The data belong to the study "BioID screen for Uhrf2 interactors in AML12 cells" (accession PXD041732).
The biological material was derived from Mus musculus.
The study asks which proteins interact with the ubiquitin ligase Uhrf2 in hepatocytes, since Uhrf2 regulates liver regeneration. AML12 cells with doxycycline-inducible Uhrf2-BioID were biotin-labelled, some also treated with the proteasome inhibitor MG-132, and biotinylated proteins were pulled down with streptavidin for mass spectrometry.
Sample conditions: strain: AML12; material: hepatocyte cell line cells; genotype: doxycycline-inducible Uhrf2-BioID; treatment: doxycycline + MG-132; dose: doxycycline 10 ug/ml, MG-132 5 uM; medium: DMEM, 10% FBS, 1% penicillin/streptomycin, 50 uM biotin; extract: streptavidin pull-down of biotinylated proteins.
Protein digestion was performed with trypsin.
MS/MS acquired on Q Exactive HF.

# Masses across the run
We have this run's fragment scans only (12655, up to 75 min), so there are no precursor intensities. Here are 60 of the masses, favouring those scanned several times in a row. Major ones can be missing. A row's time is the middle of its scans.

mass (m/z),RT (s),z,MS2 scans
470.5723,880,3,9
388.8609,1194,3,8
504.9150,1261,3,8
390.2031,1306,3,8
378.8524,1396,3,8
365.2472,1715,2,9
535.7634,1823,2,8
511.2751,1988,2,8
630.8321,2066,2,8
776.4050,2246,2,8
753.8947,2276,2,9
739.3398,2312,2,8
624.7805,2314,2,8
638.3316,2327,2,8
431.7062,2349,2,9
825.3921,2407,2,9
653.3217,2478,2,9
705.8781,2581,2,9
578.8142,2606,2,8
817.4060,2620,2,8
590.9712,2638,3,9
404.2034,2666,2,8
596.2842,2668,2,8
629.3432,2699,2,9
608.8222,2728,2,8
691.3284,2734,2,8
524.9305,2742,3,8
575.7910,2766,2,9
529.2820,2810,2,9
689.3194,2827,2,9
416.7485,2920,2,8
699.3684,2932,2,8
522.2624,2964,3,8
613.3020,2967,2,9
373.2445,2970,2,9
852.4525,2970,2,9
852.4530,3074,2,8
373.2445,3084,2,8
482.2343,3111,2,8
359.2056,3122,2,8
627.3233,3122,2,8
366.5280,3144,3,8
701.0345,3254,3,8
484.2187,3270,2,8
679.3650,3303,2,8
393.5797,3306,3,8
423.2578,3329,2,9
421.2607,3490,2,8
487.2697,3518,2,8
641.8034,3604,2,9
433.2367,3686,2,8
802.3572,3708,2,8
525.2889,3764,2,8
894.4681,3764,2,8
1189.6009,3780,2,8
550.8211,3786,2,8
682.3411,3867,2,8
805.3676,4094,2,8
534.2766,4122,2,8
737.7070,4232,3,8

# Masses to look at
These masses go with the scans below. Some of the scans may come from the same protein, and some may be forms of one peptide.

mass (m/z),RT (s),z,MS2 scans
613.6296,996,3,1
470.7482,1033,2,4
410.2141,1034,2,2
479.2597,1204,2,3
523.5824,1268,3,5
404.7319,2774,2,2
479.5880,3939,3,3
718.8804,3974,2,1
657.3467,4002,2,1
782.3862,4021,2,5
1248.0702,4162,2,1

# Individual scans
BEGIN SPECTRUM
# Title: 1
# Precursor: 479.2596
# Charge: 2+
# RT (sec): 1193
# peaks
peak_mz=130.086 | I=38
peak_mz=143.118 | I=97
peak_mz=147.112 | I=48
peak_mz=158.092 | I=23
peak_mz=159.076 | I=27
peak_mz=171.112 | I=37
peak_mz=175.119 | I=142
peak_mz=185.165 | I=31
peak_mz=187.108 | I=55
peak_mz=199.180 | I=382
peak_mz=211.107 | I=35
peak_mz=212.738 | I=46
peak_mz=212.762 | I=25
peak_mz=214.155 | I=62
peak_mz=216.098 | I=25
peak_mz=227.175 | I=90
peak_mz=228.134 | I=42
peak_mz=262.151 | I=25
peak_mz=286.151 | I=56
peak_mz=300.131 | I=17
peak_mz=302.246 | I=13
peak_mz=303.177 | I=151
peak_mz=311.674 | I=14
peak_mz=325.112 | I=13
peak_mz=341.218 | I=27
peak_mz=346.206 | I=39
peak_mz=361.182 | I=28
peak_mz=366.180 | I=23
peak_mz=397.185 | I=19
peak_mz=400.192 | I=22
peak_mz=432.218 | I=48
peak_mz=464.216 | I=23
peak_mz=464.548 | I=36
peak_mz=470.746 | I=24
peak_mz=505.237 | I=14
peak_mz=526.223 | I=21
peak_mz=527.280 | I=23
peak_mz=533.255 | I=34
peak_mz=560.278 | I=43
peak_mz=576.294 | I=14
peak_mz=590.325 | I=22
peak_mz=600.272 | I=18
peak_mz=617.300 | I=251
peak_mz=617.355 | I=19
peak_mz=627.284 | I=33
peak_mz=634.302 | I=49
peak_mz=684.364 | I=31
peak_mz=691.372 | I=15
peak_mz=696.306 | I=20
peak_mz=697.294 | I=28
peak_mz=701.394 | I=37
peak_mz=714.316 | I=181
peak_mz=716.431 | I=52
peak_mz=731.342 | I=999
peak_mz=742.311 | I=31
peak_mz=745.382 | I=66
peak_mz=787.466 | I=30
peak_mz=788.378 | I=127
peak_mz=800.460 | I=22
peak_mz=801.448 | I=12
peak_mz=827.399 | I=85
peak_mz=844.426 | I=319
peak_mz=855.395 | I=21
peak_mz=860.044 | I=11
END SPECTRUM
Proposed sequence: ILNGQEQR [firm, 99%]
From: Structural maintenance of chromosomes flexible hinge domain-containing protein 1 (Smchd1, Q6P5D8)
Peak assignments: 158.092 [y1-NH3]; 175.119 [y1]; 199.180 [a2]; 227.175 [b2]; 228.134 [int. LN]; 286.151 [y2-NH3]; 300.131 [int. NGQ]; 303.177 [y2]; 341.218 [b3]; 432.218 [y3]; 470.746 [precursor-NH3++]; 560.278 [y4]; 600.272 [y5-NH3]; 617.300 [y5]; 714.316 [y6-NH3]; 731.342 [y6]; 827.399 [y7-NH3]; 844.426 [y7]

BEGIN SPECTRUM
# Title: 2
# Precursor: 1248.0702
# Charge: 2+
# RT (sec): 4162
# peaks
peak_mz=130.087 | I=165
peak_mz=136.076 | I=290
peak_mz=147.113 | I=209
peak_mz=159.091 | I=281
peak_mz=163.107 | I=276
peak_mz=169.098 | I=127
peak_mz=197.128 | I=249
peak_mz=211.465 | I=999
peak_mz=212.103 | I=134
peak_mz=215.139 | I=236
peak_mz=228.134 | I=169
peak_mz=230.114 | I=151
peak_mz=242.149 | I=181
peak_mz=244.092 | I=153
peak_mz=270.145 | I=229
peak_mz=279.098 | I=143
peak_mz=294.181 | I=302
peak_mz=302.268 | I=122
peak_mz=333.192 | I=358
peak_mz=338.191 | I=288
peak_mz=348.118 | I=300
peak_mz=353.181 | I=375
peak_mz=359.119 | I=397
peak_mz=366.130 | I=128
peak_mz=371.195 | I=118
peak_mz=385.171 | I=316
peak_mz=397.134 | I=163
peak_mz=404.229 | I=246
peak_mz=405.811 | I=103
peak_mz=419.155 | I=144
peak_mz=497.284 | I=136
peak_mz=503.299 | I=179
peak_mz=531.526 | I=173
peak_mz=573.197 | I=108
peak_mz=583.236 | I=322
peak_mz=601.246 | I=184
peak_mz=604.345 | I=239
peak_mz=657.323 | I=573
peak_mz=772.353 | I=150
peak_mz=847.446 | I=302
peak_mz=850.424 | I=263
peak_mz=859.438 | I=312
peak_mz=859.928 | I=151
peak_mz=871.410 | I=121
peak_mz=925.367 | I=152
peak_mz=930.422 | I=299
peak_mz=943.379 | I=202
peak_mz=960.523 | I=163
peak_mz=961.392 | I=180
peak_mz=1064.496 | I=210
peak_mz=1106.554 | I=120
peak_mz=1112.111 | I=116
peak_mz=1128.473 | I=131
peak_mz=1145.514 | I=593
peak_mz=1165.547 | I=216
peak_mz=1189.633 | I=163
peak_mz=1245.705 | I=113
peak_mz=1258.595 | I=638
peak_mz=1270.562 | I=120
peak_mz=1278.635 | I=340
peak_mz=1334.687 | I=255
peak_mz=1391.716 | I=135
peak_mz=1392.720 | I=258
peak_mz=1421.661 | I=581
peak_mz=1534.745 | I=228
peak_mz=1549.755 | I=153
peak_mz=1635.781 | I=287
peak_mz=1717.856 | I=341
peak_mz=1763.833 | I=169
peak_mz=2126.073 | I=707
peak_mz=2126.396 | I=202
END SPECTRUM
Proposed sequence: EIQDDMQTLYINTASDSFEFK [firm, 99%]
From: Structural maintenance of chromosomes flexible hinge domain-containing protein 1 (Smchd1, Q6P5D8)
Peak assignments: 130.087 [y1-NH3]; 136.076 [immonium Y]; 147.113 [y1]; 215.139 [a2]; 294.181 [y2]; 353.181 [b3-H2O]; 359.119 [int. QDD]; 371.195 [b3]; 583.236 [b5-H2O]; 601.246 [b5]; 657.323 [y5]; 772.353 [y6]; 930.422 [y8]; 943.379 [b8-H2O]; 961.392 [b8]; 1128.473 [y10-NH3]; 1145.514 [y10]; 1258.595 [y11]; 1421.661 [y12]; 1534.745 [y13]; 1635.781 [y14]; 1763.833 [y15]

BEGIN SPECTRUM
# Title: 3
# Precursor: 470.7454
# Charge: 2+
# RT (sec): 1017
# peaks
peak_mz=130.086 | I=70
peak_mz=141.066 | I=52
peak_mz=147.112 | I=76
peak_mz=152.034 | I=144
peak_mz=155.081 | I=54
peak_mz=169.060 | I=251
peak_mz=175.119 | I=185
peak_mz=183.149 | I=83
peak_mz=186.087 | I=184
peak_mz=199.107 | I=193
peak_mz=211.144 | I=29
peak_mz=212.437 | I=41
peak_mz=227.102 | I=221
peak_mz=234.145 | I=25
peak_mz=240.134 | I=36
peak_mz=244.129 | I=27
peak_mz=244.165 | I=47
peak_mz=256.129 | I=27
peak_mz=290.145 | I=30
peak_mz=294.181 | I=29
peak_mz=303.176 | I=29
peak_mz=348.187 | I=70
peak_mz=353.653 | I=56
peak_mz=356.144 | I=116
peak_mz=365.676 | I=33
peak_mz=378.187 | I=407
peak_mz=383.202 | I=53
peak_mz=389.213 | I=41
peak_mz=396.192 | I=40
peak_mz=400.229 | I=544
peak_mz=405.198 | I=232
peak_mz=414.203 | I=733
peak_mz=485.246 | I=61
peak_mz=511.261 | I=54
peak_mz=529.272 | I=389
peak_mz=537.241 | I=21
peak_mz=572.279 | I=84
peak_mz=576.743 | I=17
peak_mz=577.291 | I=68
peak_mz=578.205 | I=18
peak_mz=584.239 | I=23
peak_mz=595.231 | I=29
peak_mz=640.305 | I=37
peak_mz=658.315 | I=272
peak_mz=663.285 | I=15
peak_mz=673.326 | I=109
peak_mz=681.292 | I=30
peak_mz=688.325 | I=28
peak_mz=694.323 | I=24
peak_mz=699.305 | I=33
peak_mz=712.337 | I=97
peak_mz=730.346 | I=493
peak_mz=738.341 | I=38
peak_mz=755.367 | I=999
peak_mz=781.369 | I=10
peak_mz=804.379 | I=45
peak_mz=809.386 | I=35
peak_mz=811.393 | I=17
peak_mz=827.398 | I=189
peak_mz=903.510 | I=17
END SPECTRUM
Proposed sequence: LPGTSHGGSK [firm, 99%]
From: Structural maintenance of chromosomes flexible hinge domain-containing protein 1 (Smchd1, Q6P5D8)
Peak assignments: 130.086 [y1-NH3]; 147.112 [y1]; 183.149 [a2]; 211.144 [b2]; 234.145 [y2]; 256.129 [int. PGT]; 348.187 [y4]; 365.676 [y8++]; 405.198 [y9-H2O++]; 414.203 [y9++]; 485.246 [y5]; 537.241 [int. PGTSHG]; 572.279 [y6]; 673.326 [y7]; 712.337 [y8-H2O]; 730.346 [y8]; 809.386 [y9-H2O]; 827.398 [y9]
Probable second peptide in the scan: GQPEEPAGR, 2+, precursor 470.73. Ions: 175.119 [y1]; 186.087 [b2]; 303.176 [y3]; 400.229 [y4]; 529.272 [y5]; 658.315 [y6]; 755.367 [y7]

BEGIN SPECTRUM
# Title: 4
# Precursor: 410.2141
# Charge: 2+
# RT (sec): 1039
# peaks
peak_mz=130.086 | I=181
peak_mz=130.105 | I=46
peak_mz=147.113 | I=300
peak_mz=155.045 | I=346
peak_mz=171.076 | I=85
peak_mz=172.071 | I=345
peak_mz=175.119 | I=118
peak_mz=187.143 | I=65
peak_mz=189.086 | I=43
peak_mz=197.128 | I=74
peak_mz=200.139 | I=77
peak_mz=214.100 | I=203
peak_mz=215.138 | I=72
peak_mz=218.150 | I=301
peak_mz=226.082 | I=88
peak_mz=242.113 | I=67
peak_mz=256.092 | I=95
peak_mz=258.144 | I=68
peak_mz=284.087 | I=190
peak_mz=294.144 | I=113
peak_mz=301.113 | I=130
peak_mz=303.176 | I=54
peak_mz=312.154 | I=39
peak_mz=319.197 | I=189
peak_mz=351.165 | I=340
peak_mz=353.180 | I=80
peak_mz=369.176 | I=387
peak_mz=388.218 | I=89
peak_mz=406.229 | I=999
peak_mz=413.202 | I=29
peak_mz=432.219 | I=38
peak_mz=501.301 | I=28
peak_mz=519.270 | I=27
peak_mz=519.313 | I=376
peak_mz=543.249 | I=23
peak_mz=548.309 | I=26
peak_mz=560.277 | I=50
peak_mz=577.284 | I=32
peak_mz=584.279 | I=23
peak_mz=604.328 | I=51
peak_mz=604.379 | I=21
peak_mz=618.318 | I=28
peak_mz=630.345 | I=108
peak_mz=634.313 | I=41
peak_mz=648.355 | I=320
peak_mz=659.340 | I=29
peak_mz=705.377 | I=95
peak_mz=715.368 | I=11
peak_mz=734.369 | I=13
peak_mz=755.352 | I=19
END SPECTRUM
Proposed sequence: GNEISTAK [firm, 99%]
From: Structural maintenance of chromosomes flexible hinge domain-containing protein 1 (Smchd1, Q6P5D8)
Peak assignments: 130.086 [y1-NH3]; 147.113 [y1]; 155.045 [b2-NH3]; 171.076 [int. ST-H2O]; 172.071 [b2]; 189.086 [int. ST]; 200.139 [y2-H2O]; 218.150 [y2]; 284.087 [b3-NH3]; 301.113 [b3]; 319.197 [y3]; 388.218 [y4-H2O]; 406.229 [y4]; 501.301 [y5-H2O]; 519.313 [y5]; 630.345 [y6-H2O]; 648.355 [y6]

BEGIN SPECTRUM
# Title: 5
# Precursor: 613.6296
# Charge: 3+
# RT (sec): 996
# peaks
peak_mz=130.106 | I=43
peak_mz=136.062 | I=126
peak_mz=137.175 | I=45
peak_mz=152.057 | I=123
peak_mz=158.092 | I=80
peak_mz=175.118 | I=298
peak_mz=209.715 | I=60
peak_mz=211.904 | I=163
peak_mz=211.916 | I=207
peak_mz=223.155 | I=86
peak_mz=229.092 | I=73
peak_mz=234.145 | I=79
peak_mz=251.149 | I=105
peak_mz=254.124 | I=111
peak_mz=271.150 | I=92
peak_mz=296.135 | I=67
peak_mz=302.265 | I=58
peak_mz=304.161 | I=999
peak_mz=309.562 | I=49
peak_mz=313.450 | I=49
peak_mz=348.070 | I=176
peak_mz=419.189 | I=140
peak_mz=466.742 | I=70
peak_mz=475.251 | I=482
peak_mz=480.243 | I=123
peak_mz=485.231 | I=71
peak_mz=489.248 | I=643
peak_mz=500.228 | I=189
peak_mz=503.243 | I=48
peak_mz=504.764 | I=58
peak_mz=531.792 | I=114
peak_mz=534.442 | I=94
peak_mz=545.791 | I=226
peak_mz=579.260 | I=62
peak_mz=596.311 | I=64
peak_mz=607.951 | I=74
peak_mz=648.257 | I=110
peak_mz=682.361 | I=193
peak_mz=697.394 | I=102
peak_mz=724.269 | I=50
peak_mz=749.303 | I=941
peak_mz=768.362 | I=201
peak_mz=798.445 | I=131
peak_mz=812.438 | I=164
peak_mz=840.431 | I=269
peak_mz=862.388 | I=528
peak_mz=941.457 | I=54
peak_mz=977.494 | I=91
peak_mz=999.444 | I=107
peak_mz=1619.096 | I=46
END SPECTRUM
Proposed sequence: NRKPADSAHITNDDER [firm, 99%]
From: Structural maintenance of chromosomes flexible hinge domain-containing protein 1 (Smchd1, Q6P5D8)
Peak assignments: 158.092 [y1-NH3]; 175.118 [y1]; 223.155 [int. HI-CO]; 251.149 [int. HI]; 254.124 [b2-NH3]; 271.150 [b2]; 296.135 [int. SAH]; 304.161 [y2]; 419.189 [y3]; 480.243 [b9-H2O++]; 489.248 [b9++]; 500.228 [y8++]; 545.791 [b10++]; 579.260 [y10++]; 596.311 [b11++]; 607.951 [precursor-NH3+++]; 648.257 [y5]; 682.361 [b6]; 749.303 [y6]; 768.362 [b14++]; 812.438 [a8]; 840.431 [b8]; 862.388 [y7]; 977.494 [b9]; 999.444 [y8]

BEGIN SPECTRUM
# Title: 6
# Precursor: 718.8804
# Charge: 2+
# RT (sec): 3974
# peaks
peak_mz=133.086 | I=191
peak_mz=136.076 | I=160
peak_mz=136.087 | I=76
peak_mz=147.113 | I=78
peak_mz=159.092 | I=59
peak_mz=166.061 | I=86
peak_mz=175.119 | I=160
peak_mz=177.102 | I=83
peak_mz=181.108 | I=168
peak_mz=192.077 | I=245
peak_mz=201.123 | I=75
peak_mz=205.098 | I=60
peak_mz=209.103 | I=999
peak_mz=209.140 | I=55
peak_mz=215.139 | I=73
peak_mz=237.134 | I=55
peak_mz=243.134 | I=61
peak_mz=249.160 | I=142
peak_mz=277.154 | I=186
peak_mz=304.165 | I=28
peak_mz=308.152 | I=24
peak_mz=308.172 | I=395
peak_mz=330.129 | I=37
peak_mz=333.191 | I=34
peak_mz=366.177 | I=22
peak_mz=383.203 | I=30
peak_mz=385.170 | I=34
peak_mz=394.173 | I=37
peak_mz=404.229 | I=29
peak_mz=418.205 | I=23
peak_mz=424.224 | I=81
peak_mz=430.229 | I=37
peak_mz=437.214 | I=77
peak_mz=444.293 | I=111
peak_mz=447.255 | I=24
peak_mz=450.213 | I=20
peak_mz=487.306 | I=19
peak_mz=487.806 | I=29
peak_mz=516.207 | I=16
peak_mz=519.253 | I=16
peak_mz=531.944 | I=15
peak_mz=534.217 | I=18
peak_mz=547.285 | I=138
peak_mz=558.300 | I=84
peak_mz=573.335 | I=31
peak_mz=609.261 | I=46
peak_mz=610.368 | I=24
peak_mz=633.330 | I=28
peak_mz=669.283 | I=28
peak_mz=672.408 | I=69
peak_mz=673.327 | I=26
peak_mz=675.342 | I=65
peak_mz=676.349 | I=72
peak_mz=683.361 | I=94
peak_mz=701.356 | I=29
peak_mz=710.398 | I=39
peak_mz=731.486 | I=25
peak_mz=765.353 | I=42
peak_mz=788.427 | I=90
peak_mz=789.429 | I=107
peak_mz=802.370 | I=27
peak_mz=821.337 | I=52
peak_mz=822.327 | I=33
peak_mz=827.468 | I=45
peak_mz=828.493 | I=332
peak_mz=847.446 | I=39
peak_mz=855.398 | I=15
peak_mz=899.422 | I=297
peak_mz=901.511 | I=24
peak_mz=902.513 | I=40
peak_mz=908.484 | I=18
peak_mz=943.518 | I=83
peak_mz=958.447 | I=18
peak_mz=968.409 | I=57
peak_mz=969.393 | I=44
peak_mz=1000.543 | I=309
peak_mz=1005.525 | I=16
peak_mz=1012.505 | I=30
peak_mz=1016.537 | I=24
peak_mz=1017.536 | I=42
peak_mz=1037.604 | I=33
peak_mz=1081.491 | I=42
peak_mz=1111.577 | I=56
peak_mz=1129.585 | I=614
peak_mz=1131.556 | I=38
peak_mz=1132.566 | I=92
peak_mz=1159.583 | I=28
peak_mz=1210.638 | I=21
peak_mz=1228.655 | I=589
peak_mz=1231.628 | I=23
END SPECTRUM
Proposed sequence: AHVEGDGVVEGVIR [firm, 99%]
From: Structural maintenance of chromosomes flexible hinge domain-containing protein 1 (Smchd1, Q6P5D8)
Peak assignments: 175.119 [y1]; 181.108 [a2]; 209.103 [b2]; 209.140 [int. HV-CO]; 237.134 [int. HV]; 308.172 [b3]; 366.177 [int. HVE]; 437.214 [b4]; 444.293 [y4]; 573.335 [y5]; 609.261 [b6]; 672.408 [y6]; 683.361 [y13++]; 765.353 [b8]; 828.493 [y8]; 943.518 [y9]; 1000.543 [y10]; 1111.577 [y11-H2O]; 1129.585 [y11]; 1210.638 [y12-H2O]; 1228.655 [y12]

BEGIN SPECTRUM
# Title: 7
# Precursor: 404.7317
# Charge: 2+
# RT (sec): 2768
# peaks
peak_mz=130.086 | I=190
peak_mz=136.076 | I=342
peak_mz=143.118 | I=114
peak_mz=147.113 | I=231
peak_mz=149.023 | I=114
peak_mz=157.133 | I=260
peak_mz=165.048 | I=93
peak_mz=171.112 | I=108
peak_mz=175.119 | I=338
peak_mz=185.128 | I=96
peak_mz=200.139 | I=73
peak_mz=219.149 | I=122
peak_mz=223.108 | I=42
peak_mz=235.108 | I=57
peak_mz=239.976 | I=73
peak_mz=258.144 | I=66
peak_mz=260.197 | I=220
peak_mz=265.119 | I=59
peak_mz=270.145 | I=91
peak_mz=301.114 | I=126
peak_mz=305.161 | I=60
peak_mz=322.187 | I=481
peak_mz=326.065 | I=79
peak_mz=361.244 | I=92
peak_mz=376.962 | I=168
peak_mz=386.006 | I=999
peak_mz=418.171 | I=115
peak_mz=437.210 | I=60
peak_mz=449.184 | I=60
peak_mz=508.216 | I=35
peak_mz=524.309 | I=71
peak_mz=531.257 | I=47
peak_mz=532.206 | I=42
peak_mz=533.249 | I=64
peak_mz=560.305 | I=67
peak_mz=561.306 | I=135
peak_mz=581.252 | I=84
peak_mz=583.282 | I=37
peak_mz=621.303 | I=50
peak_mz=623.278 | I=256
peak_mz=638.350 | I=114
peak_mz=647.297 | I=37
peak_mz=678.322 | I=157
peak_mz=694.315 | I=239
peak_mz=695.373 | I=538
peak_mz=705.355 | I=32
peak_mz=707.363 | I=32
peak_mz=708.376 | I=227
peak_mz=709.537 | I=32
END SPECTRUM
Proposed sequence: LGNYTLK [firm, 99%]
From: Structural maintenance of chromosomes flexible hinge domain-containing protein 1 (Smchd1, Q6P5D8)
Peak assignments: 130.086 [y1-NH3]; 136.076 [immonium Y]; 143.118 [a2]; 147.113 [y1]; 171.112 [b2]; 260.197 [y2]; 361.244 [y3]; 524.309 [y4]; 531.257 [b5-H2O]; 638.350 [y5]; 695.373 [y6]

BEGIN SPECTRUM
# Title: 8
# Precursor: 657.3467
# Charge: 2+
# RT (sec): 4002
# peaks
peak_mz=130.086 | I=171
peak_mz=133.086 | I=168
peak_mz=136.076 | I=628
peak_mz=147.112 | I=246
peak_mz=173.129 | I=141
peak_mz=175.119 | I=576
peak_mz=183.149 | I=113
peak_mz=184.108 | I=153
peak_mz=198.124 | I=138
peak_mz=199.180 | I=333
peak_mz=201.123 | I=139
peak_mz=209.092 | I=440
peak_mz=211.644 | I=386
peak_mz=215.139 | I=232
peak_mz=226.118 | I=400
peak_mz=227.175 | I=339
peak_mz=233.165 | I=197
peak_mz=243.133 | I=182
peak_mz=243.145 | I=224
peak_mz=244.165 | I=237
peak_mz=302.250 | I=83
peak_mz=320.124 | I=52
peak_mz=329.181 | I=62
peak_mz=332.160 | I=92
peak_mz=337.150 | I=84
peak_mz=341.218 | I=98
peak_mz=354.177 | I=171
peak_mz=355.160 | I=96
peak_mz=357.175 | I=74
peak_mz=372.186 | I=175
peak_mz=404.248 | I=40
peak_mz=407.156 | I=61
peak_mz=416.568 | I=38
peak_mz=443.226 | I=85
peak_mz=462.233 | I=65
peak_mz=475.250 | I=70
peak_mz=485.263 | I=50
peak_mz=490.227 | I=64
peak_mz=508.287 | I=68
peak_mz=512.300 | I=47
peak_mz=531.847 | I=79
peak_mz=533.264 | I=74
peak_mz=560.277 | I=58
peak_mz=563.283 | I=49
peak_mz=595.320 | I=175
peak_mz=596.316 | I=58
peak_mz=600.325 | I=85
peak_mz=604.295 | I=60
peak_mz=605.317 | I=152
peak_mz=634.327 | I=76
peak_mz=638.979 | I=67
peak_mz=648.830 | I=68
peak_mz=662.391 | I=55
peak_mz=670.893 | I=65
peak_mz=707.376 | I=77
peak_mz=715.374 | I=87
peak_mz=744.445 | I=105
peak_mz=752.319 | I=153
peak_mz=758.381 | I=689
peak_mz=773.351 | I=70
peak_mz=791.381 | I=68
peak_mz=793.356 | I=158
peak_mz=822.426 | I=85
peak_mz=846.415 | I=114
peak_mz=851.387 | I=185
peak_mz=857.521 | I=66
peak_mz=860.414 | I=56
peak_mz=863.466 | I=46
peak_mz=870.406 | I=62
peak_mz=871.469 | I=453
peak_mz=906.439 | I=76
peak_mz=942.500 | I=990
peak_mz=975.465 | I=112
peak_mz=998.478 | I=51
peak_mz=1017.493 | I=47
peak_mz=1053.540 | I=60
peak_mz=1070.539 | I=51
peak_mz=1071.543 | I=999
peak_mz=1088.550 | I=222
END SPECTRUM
Proposed sequence: NKEAIYSGYIR [firm, 99%]
From: Structural maintenance of chromosomes flexible hinge domain-containing protein 1 (Smchd1, Q6P5D8)
Peak assignments: 136.076 [immonium Y]; 175.119 [y1]; 226.118 [b2-NH3]; 243.145 [b2]; 329.181 [int. KEA]; 354.177 [b3-H2O]; 355.160 [b3-NH3]; 372.186 [b3]; 443.226 [b4]; 508.287 [y4]; 595.320 [y5]; 600.325 [y10++]; 648.830 [precursor-NH3++]; 758.381 [y6]; 871.469 [y7]; 942.500 [y8]; 1053.540 [y9-H2O]; 1071.543 [y9]
Probable second peptide in the scan: ILLEELASSDPK, 2+, precursor 657.86. Ions: 147.112 [y1]; 227.175 [b2]; 244.165 [y2]; 604.295 [y6]; 846.415 [y8]; 975.465 [y9]; 1088.550 [y10]

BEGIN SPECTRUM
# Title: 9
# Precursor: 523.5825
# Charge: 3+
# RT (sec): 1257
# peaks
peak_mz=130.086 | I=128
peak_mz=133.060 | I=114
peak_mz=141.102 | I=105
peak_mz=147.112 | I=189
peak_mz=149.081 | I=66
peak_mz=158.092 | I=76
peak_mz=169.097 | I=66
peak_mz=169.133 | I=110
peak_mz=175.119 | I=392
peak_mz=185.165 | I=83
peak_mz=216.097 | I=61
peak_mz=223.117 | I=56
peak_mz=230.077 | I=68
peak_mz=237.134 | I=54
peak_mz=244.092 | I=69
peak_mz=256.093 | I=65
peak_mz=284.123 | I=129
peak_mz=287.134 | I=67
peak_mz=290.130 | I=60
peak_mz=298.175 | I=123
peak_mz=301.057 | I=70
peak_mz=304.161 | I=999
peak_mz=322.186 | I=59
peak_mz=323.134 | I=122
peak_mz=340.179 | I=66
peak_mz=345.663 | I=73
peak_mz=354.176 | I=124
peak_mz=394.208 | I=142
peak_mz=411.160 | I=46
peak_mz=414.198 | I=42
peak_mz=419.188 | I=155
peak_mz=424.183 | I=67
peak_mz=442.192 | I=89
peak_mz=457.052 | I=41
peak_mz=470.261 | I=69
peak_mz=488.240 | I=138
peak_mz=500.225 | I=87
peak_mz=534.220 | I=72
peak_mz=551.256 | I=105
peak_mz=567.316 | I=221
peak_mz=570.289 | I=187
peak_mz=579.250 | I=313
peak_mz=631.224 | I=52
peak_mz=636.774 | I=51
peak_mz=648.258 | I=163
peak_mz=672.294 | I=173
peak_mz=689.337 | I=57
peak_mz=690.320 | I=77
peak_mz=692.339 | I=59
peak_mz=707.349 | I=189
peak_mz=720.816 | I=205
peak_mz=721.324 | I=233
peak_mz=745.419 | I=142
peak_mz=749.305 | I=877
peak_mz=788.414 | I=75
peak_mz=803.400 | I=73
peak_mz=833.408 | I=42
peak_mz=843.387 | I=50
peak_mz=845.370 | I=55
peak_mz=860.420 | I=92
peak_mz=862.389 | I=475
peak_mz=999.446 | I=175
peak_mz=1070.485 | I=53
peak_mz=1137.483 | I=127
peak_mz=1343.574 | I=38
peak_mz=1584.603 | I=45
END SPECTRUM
Against scan 5, this peptide measures about 270.14 Da lighter. The peaks in common include that scan's y1, y2, y3, y5, y6, y7, y8 and y8++. Shifted by that mass, divided by the ion's charge: scan 5's b8 to 570.289 (b6 here), b9 to 707.349 (b7 here), b9++ to 354.176 (b7++ here).
Proposed sequence: KPADSAHITNDDER [firm, 99%]
From: Structural maintenance of chromosomes flexible hinge domain-containing protein 1 (Smchd1, Q6P5D8)
Peak assignments: 141.102 [int. PA-CO]; 158.092 [y1-NH3]; 169.097 [int. PA]; 175.119 [y1]; 216.097 [int. TN]; 230.077 [int. ND]; 284.123 [int. PAD]; 287.134 [y2-NH3]; 304.161 [y2]; 322.186 [int. AHI]; 345.663 [b7-NH3++]; 354.176 [b7++]; 394.208 [b4-H2O]; 411.160 [int. DSAH]; 419.188 [y3]; 442.192 [int. PADSA]; 500.225 [y8++]; 534.220 [y4]; 570.289 [b6]; 579.250 [int. PADSAH]; 631.224 [y5-NH3]; 636.774 [y11++]; 648.258 [y5]; 672.294 [y12++]; 689.337 [b7-H2O]; 690.320 [b7-NH3]; 707.349 [b7]; 720.816 [y13++]; 721.324 [y13++ isotope]; 749.305 [y6]; 803.400 [b8-NH3]; 845.370 [y7-NH3]; 862.389 [y7]; 999.446 [y8]; 1070.485 [y9]; 1343.574 [y12]

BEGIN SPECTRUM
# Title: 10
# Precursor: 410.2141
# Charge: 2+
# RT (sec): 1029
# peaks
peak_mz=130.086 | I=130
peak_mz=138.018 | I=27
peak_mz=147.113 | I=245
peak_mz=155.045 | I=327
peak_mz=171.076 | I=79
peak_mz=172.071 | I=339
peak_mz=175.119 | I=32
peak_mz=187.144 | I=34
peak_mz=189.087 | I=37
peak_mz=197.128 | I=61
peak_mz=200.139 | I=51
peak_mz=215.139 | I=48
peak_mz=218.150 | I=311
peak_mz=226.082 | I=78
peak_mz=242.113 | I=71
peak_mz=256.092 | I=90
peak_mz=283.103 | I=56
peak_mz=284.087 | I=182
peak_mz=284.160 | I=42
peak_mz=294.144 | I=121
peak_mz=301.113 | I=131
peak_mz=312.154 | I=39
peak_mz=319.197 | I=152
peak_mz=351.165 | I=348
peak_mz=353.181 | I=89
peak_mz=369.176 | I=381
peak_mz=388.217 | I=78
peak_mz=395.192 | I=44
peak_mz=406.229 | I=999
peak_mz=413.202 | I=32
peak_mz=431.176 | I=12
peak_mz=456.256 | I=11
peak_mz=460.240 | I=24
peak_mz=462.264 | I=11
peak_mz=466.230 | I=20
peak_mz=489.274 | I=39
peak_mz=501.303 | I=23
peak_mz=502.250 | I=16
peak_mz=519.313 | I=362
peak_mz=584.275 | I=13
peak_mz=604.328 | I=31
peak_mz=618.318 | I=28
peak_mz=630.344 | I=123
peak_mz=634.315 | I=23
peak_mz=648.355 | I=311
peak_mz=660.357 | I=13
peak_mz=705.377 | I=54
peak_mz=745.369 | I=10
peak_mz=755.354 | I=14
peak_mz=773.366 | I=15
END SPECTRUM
Same precursor as scan 4 and at about the same time. Shared peaks include that scan's b2, b3, y1, y2, y3, y4, y5 and y6.
Proposed sequence: GNEISTAK [firm, 99%]
From: Structural maintenance of chromosomes flexible hinge domain-containing protein 1 (Smchd1, Q6P5D8)
Peak assignments: 130.086 [y1-NH3]; 147.113 [y1]; 155.045 [b2-NH3]; 171.076 [int. ST-H2O]; 172.071 [b2]; 189.087 [int. ST]; 200.139 [y2-H2O]; 218.150 [y2]; 283.103 [b3-H2O]; 284.087 [b3-NH3]; 301.113 [b3]; 319.197 [y3]; 388.217 [y4-H2O]; 406.229 [y4]; 501.303 [y5-H2O]; 519.313 [y5]; 630.344 [y6-H2O]; 648.355 [y6]; 745.369 [y7-NH3]

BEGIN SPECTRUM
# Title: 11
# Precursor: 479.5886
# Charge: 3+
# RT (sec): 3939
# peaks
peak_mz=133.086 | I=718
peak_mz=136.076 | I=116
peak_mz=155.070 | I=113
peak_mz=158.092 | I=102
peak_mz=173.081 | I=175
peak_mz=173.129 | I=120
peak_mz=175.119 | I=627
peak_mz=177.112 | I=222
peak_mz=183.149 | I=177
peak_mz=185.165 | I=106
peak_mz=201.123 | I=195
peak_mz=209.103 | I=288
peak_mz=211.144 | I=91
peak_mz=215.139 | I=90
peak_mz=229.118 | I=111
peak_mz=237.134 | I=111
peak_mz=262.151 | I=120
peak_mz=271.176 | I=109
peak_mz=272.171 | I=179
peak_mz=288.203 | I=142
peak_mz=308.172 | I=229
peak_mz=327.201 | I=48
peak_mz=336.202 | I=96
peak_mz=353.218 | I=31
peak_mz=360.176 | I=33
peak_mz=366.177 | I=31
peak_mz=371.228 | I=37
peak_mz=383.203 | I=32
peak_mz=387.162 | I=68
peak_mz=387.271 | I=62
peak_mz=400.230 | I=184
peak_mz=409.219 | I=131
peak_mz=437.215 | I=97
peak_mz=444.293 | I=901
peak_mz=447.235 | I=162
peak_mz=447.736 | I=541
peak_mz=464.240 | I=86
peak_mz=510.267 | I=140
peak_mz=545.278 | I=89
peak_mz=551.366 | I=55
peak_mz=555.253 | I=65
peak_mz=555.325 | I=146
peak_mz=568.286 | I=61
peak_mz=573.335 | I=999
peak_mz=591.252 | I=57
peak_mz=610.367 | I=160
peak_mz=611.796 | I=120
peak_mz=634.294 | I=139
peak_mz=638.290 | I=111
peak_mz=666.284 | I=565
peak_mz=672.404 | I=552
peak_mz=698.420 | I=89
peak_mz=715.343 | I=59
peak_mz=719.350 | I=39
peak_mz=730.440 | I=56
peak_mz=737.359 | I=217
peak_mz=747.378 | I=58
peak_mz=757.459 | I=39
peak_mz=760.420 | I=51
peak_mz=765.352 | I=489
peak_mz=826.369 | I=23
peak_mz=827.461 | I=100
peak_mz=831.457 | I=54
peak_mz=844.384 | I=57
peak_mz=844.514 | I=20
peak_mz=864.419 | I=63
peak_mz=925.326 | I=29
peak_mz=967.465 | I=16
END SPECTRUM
Same neutral mass as scan 6, at another charge. Recurring here: that scan's b2, b3, b4, b8, y1, y4, y5 and y6.
Proposed sequence: AHVEGDGVVEGVIR [firm, 99%]
From: Structural maintenance of chromosomes flexible hinge domain-containing protein 1 (Smchd1, Q6P5D8)
Peak assignments: 158.092 [y1-NH3]; 175.119 [y1]; 201.123 [int. VE-CO]; 209.103 [b2]; 229.118 [int. VE]; 237.134 [int. HV]; 271.176 [y2-NH3]; 288.203 [y2]; 308.172 [b3]; 366.177 [int. HVE]; 387.271 [y3]; 409.219 [a4]; 437.215 [b4]; 444.293 [y4]; 555.325 [y5-H2O]; 573.335 [y5]; 591.252 [b6-H2O]; 638.290 [a7]; 666.284 [b7]; 672.404 [y6]; 737.359 [a8]; 765.352 [b8]; 864.419 [b9]

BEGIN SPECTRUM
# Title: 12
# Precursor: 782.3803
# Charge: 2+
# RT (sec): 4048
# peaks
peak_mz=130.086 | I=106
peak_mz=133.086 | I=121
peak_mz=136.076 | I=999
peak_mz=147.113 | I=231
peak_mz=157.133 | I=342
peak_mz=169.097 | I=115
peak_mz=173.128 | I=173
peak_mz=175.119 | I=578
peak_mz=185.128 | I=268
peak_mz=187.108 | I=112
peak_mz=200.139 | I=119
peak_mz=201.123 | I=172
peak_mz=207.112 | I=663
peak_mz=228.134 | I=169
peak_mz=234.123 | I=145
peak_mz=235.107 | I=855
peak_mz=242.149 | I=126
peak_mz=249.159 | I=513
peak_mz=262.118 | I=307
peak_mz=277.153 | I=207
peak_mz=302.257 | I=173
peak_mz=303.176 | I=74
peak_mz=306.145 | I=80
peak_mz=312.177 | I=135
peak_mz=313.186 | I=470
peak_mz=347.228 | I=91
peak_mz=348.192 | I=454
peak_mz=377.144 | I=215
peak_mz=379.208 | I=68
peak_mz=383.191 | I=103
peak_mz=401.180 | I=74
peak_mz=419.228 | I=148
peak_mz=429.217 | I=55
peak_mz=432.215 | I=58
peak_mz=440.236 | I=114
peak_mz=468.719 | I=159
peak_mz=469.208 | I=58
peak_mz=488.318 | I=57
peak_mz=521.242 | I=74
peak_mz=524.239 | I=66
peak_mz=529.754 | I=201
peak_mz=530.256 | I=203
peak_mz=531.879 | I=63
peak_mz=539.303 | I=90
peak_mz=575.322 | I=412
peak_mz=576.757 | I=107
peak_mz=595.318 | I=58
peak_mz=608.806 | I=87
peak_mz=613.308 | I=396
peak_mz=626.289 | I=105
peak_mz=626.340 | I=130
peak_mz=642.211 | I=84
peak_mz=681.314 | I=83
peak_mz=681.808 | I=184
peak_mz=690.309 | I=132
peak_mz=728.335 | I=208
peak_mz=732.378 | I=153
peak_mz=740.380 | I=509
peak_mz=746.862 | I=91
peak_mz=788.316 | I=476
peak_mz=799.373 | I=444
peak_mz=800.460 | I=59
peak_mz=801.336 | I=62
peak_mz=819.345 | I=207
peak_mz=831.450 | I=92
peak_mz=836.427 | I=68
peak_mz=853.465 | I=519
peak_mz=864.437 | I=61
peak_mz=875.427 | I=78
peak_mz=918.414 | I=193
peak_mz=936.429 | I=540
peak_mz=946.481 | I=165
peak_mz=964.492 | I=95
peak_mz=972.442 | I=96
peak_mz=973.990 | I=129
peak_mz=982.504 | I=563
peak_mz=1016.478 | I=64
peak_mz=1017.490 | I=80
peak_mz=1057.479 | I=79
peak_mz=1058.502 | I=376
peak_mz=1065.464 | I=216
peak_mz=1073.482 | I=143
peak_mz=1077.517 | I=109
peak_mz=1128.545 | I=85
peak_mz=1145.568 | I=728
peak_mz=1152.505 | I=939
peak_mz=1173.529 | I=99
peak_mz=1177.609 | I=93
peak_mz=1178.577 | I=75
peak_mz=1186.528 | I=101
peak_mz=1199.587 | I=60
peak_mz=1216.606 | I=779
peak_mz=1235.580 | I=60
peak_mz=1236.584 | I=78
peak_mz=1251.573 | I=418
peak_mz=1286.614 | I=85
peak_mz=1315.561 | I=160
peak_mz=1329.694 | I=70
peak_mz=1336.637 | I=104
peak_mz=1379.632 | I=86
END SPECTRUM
Proposed sequence: ALQVSEHADYAGFR [firm, 99%]
From: Structural maintenance of chromosomes flexible hinge domain-containing protein 1 (Smchd1, Q6P5D8)
Peak assignments: 136.076 [immonium Y]; 157.133 [a2]; 175.119 [y1]; 185.128 [b2]; 313.186 [b3]; 379.208 [y3]; 468.719 [y8++]; 524.239 [y9-H2O++]; 576.757 [y10++]; 613.308 [y5]; 626.289 [y11++]; 681.314 [y12-H2O++]; 681.808 [y12-NH3++]; 728.335 [y6]; 746.862 [y13++]; 799.373 [y7]; 836.427 [b8]; 918.414 [y8-H2O]; 936.429 [y8]; 1065.464 [y9]; 1152.505 [y10]; 1251.573 [y11]; 1379.632 [y12]
Probable second peptide in the scan: AYIAYELNSVQHR, 2+, precursor 782.40. Ions: 235.107 [b2]; 312.177 [y2]; 348.192 [b3]; 419.228 [b4]; 440.236 [y3]; 539.303 [y4]; 626.340 [y5]; 740.380 [y6]; 853.465 [y7]; 982.504 [y8]; 1145.568 [y9]; 1216.606 [y10]; 1329.694 [y11]

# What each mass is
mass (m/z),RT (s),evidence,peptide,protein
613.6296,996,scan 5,NRKPADSAHITNDDER,Smchd1
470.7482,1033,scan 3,LPGTSHGGSK,Smchd1
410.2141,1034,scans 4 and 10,GNEISTAK,Smchd1
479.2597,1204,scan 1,ILNGQEQR,Smchd1
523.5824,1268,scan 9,KPADSAHITNDDER,Smchd1
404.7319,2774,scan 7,LGNYTLK,Smchd1
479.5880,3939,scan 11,AHVEGDGVVEGVIR,Smchd1
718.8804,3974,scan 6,AHVEGDGVVEGVIR,Smchd1
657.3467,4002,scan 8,NKEAIYSGYIR,Smchd1
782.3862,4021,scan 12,ALQVSEHADYAGFR,Smchd1
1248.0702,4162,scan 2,EIQDDMQTLYINTASDSFEFK,Smchd1

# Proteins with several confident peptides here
- Scans 1, 2, 3, 4, 5, 6, 7, 8, 9, 10, 11 and 12: 10 peptides of Structural maintenance of chromosomes flexible hinge domain-containing protein 1 (Smchd1, Q6P5D8). These scans cover residues 44-57, 278-304, 359-366, 394-428, 545-552, 733-742 and 785-791 of its 2007 residues.